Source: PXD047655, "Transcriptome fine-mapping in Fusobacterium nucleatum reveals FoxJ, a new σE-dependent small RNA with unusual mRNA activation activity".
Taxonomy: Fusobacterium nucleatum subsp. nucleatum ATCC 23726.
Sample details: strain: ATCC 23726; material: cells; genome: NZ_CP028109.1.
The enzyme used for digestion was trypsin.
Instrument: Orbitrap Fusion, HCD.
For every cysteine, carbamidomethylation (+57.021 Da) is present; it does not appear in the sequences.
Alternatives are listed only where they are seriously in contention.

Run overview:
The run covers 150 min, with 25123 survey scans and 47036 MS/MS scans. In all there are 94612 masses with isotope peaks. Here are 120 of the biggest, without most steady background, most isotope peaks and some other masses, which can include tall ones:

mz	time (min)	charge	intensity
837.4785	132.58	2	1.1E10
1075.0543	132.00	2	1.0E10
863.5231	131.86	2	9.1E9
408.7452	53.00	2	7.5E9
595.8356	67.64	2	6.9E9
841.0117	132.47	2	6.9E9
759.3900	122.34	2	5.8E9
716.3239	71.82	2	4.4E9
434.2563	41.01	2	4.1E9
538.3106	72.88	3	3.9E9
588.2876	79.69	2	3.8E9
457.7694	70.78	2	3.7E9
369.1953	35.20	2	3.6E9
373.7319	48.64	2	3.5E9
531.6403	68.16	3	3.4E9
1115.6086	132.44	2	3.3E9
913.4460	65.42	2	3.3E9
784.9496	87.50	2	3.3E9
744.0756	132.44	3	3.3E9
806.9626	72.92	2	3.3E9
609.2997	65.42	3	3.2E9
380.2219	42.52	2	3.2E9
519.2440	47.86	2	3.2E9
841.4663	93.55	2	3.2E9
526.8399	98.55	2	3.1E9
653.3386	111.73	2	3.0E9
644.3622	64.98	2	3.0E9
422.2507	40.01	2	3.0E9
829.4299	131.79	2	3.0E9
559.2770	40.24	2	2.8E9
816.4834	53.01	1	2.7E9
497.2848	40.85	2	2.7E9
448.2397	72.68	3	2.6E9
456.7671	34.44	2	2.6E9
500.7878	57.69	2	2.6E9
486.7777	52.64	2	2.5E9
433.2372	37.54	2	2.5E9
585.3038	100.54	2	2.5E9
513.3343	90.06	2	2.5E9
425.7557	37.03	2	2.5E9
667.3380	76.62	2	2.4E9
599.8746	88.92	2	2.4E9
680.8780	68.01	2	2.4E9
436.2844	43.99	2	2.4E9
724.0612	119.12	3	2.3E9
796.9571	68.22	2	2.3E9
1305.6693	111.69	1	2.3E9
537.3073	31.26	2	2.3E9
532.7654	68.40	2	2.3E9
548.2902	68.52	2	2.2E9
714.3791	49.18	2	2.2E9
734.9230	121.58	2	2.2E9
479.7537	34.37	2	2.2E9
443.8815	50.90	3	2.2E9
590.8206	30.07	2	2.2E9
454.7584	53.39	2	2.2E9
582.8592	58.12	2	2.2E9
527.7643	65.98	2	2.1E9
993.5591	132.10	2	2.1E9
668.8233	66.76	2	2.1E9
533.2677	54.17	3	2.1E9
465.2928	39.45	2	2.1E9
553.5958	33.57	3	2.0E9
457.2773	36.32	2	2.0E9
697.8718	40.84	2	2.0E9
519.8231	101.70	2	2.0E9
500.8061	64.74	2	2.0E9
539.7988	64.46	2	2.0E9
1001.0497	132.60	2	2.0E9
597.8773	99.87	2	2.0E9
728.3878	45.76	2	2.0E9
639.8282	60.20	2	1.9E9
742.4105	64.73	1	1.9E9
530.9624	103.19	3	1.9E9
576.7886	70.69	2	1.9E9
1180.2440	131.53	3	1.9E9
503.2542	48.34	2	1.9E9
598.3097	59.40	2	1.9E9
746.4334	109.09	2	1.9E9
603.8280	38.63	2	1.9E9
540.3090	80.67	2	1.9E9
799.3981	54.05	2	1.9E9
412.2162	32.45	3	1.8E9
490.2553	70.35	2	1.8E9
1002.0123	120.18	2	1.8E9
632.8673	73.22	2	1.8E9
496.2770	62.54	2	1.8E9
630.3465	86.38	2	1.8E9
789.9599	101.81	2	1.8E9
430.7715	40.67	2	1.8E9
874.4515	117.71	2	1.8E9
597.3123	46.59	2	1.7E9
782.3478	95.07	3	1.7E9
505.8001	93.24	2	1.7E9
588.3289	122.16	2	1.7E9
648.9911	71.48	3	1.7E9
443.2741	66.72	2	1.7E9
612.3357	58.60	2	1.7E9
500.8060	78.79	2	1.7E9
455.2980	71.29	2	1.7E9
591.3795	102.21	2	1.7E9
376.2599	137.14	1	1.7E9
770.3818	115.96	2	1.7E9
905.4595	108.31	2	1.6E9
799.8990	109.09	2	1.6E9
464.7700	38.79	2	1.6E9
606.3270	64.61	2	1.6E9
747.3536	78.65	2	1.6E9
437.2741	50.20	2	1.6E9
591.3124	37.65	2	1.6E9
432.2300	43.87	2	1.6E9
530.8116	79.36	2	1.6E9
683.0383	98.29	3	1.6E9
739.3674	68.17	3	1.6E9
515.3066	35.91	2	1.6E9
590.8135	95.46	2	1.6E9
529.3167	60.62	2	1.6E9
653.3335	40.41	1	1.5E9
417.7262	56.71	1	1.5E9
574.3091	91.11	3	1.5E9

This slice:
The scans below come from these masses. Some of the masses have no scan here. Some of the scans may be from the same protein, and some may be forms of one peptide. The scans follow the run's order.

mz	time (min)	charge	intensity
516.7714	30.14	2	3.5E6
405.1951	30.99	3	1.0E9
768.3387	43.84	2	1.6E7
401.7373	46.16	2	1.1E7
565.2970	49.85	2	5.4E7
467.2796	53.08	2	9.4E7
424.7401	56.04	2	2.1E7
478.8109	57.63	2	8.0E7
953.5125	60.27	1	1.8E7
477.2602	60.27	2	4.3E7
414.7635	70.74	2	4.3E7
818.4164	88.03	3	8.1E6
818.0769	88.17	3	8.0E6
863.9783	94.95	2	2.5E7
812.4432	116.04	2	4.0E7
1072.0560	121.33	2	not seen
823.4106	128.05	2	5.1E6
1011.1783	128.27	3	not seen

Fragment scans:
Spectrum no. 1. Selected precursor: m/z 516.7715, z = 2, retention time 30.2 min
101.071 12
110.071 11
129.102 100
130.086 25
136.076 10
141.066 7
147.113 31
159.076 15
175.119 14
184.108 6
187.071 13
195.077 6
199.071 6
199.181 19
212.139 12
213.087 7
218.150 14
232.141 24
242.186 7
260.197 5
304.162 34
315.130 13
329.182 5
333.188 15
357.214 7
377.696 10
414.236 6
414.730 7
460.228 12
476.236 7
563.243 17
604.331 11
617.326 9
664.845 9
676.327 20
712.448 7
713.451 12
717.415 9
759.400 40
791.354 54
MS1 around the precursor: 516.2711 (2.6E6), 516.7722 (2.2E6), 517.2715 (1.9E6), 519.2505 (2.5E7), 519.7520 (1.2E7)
Peptide call: IKDISEN(deam)GR
Reliability: 95%
Interpreted peaks: 175.119 = y1; 232.141 = y2; 242.186 = b2; 357.214 = b3; 460.228 = y8++; 563.243 = y5; 676.327 = y6; 791.354 = y7

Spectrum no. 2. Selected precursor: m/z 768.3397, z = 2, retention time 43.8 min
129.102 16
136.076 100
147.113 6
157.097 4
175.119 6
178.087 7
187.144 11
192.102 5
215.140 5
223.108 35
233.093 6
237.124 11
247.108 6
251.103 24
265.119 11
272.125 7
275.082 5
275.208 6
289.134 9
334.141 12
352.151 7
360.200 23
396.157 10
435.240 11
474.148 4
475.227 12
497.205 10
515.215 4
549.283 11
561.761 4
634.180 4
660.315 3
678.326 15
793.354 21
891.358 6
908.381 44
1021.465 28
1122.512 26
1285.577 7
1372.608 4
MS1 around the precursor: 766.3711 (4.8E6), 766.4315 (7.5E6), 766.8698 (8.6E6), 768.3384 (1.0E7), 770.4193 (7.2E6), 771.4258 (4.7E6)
Peptide call: YSYTIDDENCKK
Reliability: 99%
Interpreted peaks: 129.102 = y1-H2O; 136.076 = imm. Y; 147.113 = y1; 187.144 = internal-TI-CO; 215.140 = internal-TI; 223.108 = a2; 233.093 = b2-H2O; 237.124 = internal-YT-CO; 247.108 = internal-YT-H2O; 251.103 = b2; 265.119 = internal-YT; 275.082 = internal-NC; 275.208 = y2; 289.134 = internal-CK; 334.141 = internal-SYT-H2O; 352.151 = internal-SYT; 396.157 = b3-H2O; 435.240 = y3; 474.148 = internal-DDEN; 497.205 = b4-H2O; 515.215 = b4; 549.283 = y4; 561.761 = y9++; 660.315 = y5-H2O; 678.326 = y5; 793.354 = y6; 891.358 = y7-NH3; 908.381 = y7; 1021.465 = y8; 1122.512 = y9; 1285.577 = y10; 1372.608 = y11

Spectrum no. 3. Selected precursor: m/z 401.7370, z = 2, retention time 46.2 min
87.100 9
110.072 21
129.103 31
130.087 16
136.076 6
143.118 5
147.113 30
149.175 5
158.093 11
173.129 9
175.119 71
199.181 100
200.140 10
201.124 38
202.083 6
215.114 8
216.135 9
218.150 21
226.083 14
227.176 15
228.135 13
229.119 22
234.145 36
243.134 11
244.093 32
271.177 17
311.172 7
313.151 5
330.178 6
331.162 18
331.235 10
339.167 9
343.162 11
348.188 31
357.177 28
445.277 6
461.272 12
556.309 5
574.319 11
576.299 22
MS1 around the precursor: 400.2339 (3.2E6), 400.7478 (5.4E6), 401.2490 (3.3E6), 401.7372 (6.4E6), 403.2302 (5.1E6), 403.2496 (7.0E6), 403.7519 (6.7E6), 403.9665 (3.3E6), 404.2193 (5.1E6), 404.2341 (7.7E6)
Peptide call: LIDINSK
Reliability: 99%
Interpreted peaks: 129.103 = y1-H2O; 130.087 = y1-NH3; 147.113 = y1; 199.181 = a2; 216.135 = y2-H2O; 227.176 = b2; 234.145 = y2; 330.178 = y3-H2O; 331.162 = y3-NH3; 343.162 = internal-DIN; 348.188 = y3; 461.272 = y4; 576.299 = y5

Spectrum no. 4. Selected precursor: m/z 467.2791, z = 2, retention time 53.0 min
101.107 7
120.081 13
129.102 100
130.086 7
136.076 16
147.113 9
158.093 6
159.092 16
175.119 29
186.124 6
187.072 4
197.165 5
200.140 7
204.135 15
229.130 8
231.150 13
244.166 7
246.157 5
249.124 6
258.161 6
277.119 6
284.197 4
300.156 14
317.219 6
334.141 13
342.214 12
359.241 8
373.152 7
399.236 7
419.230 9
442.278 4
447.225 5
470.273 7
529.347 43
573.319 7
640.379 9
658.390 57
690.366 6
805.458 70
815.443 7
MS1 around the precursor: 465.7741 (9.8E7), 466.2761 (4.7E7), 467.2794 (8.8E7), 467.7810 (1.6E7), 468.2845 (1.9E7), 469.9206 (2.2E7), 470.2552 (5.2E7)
Peptide call: KFEGILAR
Reliability: 99%
Interpreted peaks: 101.107 = a1; 120.081 = imm. F; 158.093 = y1-NH3; 175.119 = y1; 187.072 = internal-EG; 229.130 = y2-NH3; 246.157 = y2; 249.124 = internal-FE-CO; 258.161 = b2-H2O; 277.119 = internal-FE; 284.197 = internal-GIL; 300.156 = internal-EGI; 334.141 = internal-FEG; 342.214 = y3-NH3; 359.241 = y3; 447.225 = internal-FEGI; 529.347 = y5; 640.379 = y6-H2O; 658.390 = y6; 805.458 = y7

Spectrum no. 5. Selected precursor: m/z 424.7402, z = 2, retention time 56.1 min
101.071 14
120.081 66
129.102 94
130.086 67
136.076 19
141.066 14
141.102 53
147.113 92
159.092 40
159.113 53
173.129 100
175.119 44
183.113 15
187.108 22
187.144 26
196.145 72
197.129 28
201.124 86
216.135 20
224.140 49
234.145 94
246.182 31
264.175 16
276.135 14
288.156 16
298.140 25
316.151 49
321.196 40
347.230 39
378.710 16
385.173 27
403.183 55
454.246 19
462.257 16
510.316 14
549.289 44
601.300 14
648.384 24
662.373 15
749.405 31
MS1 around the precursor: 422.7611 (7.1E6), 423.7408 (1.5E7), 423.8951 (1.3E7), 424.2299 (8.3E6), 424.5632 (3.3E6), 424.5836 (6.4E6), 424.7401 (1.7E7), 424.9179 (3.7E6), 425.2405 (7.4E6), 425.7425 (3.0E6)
Peptide call: VSLSDISK
Reliability: 99%
Interpreted peaks: 129.102 = y1-H2O; 130.086 = y1-NH3; 147.113 = y1; 159.113 = a2; 187.108 = b2; 216.135 = y2-H2O; 234.145 = y2; 288.156 = internal-SLS; 298.140 = internal-LSD-H2O; 316.151 = internal-LSD; 347.230 = y3; 403.183 = internal-SLSD; 462.257 = y4; 549.289 = y5; 662.373 = y6; 749.405 = y7

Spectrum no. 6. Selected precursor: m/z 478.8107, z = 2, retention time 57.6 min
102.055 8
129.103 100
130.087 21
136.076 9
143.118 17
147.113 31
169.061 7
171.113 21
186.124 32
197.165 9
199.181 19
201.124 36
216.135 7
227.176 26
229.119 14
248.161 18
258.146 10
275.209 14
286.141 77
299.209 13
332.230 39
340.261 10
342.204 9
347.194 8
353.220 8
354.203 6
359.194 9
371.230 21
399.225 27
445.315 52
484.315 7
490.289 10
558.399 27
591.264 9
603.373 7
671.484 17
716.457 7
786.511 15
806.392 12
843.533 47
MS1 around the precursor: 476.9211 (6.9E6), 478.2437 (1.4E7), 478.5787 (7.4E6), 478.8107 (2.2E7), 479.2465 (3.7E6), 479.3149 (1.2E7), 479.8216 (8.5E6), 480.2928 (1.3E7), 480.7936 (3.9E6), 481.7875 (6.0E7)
Peptide call: LGDLILGKK
Reliability: 99%
Interpreted peaks: 129.103 = y1-H2O; 130.087 = y1-NH3; 143.118 = a2; 147.113 = y1; 171.113 = b2; 186.124 = internal-GK; 199.181 = internal-LI-CO; 201.124 = internal-DL-CO; 227.176 = internal-LI; 229.119 = internal-DL; 258.146 = a3; 275.209 = y2; 286.141 = b3; 299.209 = internal-LGK; 332.230 = y3; 340.261 = internal-LIL; 342.204 = internal-DLI; 371.230 = a4; 399.225 = b4; 445.315 = y4; 558.399 = y5; 671.484 = y6; 786.511 = y7; 843.533 = y8

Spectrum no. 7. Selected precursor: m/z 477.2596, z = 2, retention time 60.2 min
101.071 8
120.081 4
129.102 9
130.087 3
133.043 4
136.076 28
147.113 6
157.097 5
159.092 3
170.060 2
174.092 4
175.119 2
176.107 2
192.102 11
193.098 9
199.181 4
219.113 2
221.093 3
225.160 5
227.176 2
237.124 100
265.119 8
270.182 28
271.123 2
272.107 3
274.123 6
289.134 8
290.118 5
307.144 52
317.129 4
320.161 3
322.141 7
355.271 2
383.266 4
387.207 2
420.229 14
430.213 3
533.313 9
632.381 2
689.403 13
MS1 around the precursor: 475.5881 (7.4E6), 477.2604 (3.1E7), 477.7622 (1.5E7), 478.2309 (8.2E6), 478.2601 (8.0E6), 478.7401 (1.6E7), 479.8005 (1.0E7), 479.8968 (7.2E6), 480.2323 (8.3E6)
Peptide call: TYGVLICK
Reliability: 99%
Interpreted peaks: 129.102 = y1-H2O; 130.087 = y1-NH3; 133.043 = imm. C(cam); 136.076 = imm. Y; 147.113 = y1; 157.097 = internal-GV; 193.098 = internal-YG-CO; 199.181 = internal-LI-CO; 221.093 = internal-YG; 227.176 = internal-LI; 237.124 = a2; 265.119 = b2; 270.182 = internal-GVL; 274.123 = internal-IC; 289.134 = y2-H2O; 290.118 = y2-NH3; 307.144 = y2; 320.161 = internal-YGV; 322.141 = b3; 383.266 = internal-GVLI; 387.207 = internal-LIC; 420.229 = y3; 533.313 = y4; 632.381 = y5; 689.403 = y6

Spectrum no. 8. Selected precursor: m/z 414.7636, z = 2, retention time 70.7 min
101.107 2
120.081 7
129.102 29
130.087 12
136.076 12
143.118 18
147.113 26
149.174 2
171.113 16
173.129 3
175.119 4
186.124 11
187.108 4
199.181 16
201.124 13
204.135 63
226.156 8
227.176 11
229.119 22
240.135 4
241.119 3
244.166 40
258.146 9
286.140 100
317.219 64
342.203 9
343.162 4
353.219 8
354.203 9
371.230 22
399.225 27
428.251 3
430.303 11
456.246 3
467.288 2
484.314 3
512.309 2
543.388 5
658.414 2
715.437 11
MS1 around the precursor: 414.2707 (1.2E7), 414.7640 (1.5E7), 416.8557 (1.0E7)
Relative to scan 6, this peptide measures about 128.09 Da lighter. Shared peaks include that scan's b2, b3, b4 and y1. Shifted by that mass: that scan's y3 to 204.135 (y2 here), y4 to 317.219 (y3 here), y5 to 430.303 (y4 here), y6 to 543.388 (y5 here), y7 to 658.414 (y6 here).
Peptide call: LGDLILGK
Reliability: 99%
Interpreted peaks: 101.107 = imm. K; 129.102 = y1-H2O; 130.087 = y1-NH3; 143.118 = a2; 147.113 = y1; 171.113 = b2; 186.124 = y2-H2O; 187.108 = y2-NH3; 199.181 = internal-LI-CO; 201.124 = internal-DL-CO; 204.135 = y2; 227.176 = internal-LI; 229.119 = internal-DL; 258.146 = a3; 286.140 = b3; 317.219 = y3; 342.203 = internal-DLI; 371.230 = a4; 399.225 = b4; 430.303 = y4; 484.314 = a5; 512.309 = b5; 543.388 = y5; 658.414 = y6; 715.437 = y7

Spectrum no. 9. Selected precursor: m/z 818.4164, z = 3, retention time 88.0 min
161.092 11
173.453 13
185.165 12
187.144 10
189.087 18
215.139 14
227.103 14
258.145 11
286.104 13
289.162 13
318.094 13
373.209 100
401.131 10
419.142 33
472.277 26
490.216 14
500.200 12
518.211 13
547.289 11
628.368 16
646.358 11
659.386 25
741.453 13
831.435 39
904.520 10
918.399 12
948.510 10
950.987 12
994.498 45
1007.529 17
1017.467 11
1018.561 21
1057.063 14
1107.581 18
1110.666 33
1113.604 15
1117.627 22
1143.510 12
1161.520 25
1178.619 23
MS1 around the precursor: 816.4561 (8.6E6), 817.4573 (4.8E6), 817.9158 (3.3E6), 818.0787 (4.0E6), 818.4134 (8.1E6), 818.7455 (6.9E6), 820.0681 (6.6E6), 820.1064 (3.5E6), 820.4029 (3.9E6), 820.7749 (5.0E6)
Peptide call: DTSATHGTFVSGIALYGDKLENR picked at isotope +1
Reliability: 90%
Interpreted peaks: 189.087 = a2; 258.145 = internal-SGI; 286.104 = b3-H2O; 289.162 = y2; 646.358 = y11++; 659.386 = y5; 831.435 = y7; 918.399 = b9; 994.498 = y8; 1017.467 = b10; 1107.581 = y9; 1143.510 = b12-H2O; 1161.520 = b12; 1178.619 = y10

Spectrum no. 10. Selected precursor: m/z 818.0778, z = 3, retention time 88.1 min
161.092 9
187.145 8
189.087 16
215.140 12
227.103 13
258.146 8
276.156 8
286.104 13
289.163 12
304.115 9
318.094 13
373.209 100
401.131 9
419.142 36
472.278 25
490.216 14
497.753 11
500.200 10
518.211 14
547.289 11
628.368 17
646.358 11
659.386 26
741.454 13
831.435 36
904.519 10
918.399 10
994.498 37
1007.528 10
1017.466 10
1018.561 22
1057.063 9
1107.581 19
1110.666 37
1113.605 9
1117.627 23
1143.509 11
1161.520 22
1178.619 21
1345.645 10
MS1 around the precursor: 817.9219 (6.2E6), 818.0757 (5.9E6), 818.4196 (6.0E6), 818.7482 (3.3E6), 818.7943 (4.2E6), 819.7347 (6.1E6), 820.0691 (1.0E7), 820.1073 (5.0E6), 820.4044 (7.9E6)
Peptide call: DTSATHGTFVSGIALYGDKLENR
Reliability: 90%
Interpreted peaks: 189.087 = a2; 258.146 = internal-SGI; 286.104 = b3-H2O; 289.163 = y2; 304.115 = b3; 497.753 = y8++; 646.358 = y11++; 659.386 = y5; 831.435 = y7; 918.399 = b9; 994.498 = y8; 1017.466 = b10; 1107.581 = y9; 1143.509 = b12-H2O; 1161.520 = b12; 1178.619 = y10; 1345.645 = b14
Looks chimeric with: TSDDVVNYLGVVPEK/2 at m/z 817.92, with 276.156 = y2; 373.209 = y3; 419.142 = b4; 472.278 = y4; 518.211 = b5; 628.368 = y6; 741.454 = y7; 904.519 = y8; 1018.561 = y9; 1117.627 = y10

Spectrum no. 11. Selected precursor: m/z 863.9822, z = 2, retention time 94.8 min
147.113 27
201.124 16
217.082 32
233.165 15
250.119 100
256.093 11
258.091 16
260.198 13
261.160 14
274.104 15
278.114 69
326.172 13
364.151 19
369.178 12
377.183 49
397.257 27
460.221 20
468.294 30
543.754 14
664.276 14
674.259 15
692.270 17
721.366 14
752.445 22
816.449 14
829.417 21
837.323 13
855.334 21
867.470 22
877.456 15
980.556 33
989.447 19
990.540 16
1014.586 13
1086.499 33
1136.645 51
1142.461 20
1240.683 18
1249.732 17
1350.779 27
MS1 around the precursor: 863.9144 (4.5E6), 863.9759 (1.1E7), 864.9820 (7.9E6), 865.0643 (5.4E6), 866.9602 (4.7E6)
Peptide call: NYVTLGVIDNGIAHIK
Reliability: 99%
Interpreted peaks: 147.113 = y1; 201.124 = internal-VT; 250.119 = a2; 260.198 = y2; 278.114 = b2; 377.183 = b3; 397.257 = y3; 460.221 = b4-H2O; 468.294 = y4; 752.445 = y7; 867.470 = y8; 980.556 = y9; 1136.645 = y11; 1249.732 = y12; 1350.779 = y13
Looks chimeric with: EGSLVPEVVDDVIQVK/2 at m/z 863.47, with 274.104 = b3; 816.449 = y7; 1014.586 = y9; 1240.683 = y11

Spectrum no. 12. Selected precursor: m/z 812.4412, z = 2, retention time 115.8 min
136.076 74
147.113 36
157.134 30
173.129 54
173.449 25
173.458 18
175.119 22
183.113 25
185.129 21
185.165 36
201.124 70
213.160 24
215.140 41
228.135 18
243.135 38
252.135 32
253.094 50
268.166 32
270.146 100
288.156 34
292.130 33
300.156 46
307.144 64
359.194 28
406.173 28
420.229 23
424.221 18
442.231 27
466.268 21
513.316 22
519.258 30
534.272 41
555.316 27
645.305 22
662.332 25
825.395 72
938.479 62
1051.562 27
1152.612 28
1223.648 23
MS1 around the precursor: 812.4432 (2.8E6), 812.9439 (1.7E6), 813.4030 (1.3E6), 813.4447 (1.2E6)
Peptide call: ISSLATIIYQNICK
Reliability: 99%
Interpreted peaks: 136.076 = imm. Y; 147.113 = y1; 157.134 = internal-LA-CO; 173.129 = a2; 183.113 = b2-H2O; 185.129 = internal-LA; 201.124 = b2; 215.140 = internal-TI; 228.135 = internal-NI; 270.146 = b3-H2O; 288.156 = b3; 292.130 = internal-YQ; 307.144 = y2; 359.194 = internal-SSLA; 406.173 = internal-YQN; 420.229 = y3; 519.258 = internal-IYQN; 534.272 = y4; 555.316 = b6-H2O; 645.305 = y5-NH3; 662.332 = y5; 825.395 = y6; 938.479 = y7; 1051.562 = y8; 1152.612 = y9; 1223.648 = y10

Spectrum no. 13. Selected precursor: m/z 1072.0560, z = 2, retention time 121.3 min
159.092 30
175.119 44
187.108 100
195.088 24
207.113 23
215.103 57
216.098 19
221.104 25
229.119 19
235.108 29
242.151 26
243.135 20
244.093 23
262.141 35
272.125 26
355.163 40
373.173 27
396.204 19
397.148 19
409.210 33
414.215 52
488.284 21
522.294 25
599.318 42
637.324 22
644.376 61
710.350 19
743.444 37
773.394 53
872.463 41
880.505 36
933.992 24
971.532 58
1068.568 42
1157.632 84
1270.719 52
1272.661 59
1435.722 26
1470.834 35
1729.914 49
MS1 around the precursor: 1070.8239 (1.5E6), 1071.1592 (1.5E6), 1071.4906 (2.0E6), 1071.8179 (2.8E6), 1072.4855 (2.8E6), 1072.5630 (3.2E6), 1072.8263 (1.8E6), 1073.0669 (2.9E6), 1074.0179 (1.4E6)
Peptide call: LYHGSDSLLSVVVGAINNER
Reliability: 90%
Interpreted peaks: 175.119 = y1; 242.151 = internal-GAI; 396.204 = b3-H2O; 397.148 = internal-HGSD; 414.215 = b3; 773.394 = y7; 872.463 = y8; 933.992 = y18++; 971.532 = y9; 1157.632 = y11; 1270.719 = y12; 1470.834 = y14; 1729.914 = y17
Looks chimeric with: NGEGPSWGSSLFEDNAEYGFGMHVGVEALR/3 at m/z 1071.49, with 488.284 = y4; 644.376 = y6; 743.444 = y7; 880.505 = y8; 1068.568 = y10; 1272.661 = y12; 1435.722 = y13

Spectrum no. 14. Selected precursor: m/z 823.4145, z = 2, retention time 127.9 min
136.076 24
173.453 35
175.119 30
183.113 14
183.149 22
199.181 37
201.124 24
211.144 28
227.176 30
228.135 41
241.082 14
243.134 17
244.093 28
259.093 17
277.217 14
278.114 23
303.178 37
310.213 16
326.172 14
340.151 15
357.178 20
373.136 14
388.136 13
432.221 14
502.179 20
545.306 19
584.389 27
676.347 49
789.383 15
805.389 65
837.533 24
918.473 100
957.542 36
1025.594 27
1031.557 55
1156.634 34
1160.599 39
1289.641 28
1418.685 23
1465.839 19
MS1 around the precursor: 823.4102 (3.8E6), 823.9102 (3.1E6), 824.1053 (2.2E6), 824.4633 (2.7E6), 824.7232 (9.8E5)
Peptide call: INEEEILEMLEGAR
Reliability: 90%
Interpreted peaks: 175.119 = y1; 199.181 = internal-IL-CO; 227.176 = internal-IL; 228.135 = b2; 241.082 = internal-EE-H2O; 243.134 = internal-EI; 244.093 = internal-NE; 259.093 = internal-EE; 303.178 = y3; 340.151 = b3-NH3; 357.178 = b3; 373.136 = internal-NEE; 388.136 = internal-EEE; 432.221 = y4; 502.179 = internal-NEEE; 545.306 = y5; 676.347 = y6; 805.389 = y7; 918.473 = y8; 1031.557 = y9; 1160.599 = y10; 1289.641 = y11; 1418.685 = y12
Looks chimeric with: YNLKPLVEIVATGTGGVDPLVMGMGPVPAIRK/4 at m/z 823.96, with 278.114 = b2; 584.389 = y5; 837.533 = y8; 957.542 = b8; 1025.594 = y10; 1156.634 = y11; 1465.839 = y14

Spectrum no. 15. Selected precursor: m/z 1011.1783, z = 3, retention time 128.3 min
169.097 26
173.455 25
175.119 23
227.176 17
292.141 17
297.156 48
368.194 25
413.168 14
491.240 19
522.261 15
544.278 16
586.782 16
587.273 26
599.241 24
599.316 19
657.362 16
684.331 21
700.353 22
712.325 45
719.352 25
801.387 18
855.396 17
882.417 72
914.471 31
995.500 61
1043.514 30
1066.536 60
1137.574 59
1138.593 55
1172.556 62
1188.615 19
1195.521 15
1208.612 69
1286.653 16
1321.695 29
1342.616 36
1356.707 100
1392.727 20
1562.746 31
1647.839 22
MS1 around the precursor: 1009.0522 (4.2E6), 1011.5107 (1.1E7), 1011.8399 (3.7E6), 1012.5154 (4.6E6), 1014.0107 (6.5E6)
Peptide call: NTDRNLSIEEIGYGIPATSTEILSYFK
Reliability: 90%
Interpreted peaks: 522.261 = b9++; 544.278 = y4; 586.782 = b10++; 657.362 = y5; 801.387 = b7; 914.471 = b8; 1043.514 = b9; 1172.556 = b10; 1188.615 = y10; 1356.707 = y12; 1562.746 = b14

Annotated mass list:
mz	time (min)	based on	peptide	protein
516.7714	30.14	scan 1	IKDISEN(deam)GR	Peptidase S8/S53 domain-containing protein (D5RCZ0)
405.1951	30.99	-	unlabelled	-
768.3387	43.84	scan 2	YSYTIDDENCKK	Nitroreductase family protein (D5RCP4)
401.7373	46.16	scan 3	LIDINSK	Peptidase S8/S53 domain-containing protein (D5RCZ0)
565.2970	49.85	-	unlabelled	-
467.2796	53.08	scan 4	KFEGILAR	Peptidase S8/S53 domain-containing protein (D5RCZ0)
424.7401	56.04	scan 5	VSLSDISK	Peptidase S8/S53 domain-containing protein (D5RCZ0)
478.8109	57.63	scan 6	LGDLILGKK	Nitroreductase family protein (D5RCP4)
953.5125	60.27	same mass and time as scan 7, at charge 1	TYGVLICK	Peptidase S8/S53 domain-containing protein (D5RCZ0)
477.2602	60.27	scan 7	TYGVLICK	Peptidase S8/S53 domain-containing protein (D5RCZ0)
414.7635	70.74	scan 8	LGDLILGK	Nitroreductase family protein (D5RCP4)
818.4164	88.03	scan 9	DTSATHGTFVSGIALYGDKLENR picked at isotope +1	Peptidase S8/S53 domain-containing protein (D5RCZ0)
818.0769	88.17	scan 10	DTSATHGTFVSGIALYGDKLENR	Peptidase S8/S53 domain-containing protein (D5RCZ0)
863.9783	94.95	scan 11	NYVTLGVIDNGIAHIK	Peptidase S8/S53 domain-containing protein (D5RCZ0)
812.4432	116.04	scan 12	ISSLATIIYQNICK	Peptidase S8/S53 domain-containing protein (D5RCZ0)
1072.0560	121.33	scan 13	LYHGSDSLLSVVVGAINNER	Peptidase S8/S53 domain-containing protein (D5RCZ0)
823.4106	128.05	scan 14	INEEEILEMLEGAR	Nitroreductase family protein (D5RCP4)
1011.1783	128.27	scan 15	NTDRNLSIEEIGYGIPATSTEILSYFK	Peptidase S8/S53 domain-containing protein (D5RCZ0)

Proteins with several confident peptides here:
- Scans 1, 3, 4, 5, 7, 9, 10, 11, 12, 13 and 15: 10 peptides of Peptidase S8/S53 domain-containing protein (HMPREF0397_1075, D5RCZ0). These scans cover residues 16-23, 52-58, 103-118, 135-157, 229-236, 253-272, 334-347, 370-396, 453-461 and 466-473 of its 497 residues.
- Scans 2, 6, 8 and 14: 4 peptides of Nitroreductase family protein (HMPREF0397_0979, D5RCP4). These scans cover residues 20-33, 46-57 and 184-192 of its 192 residues.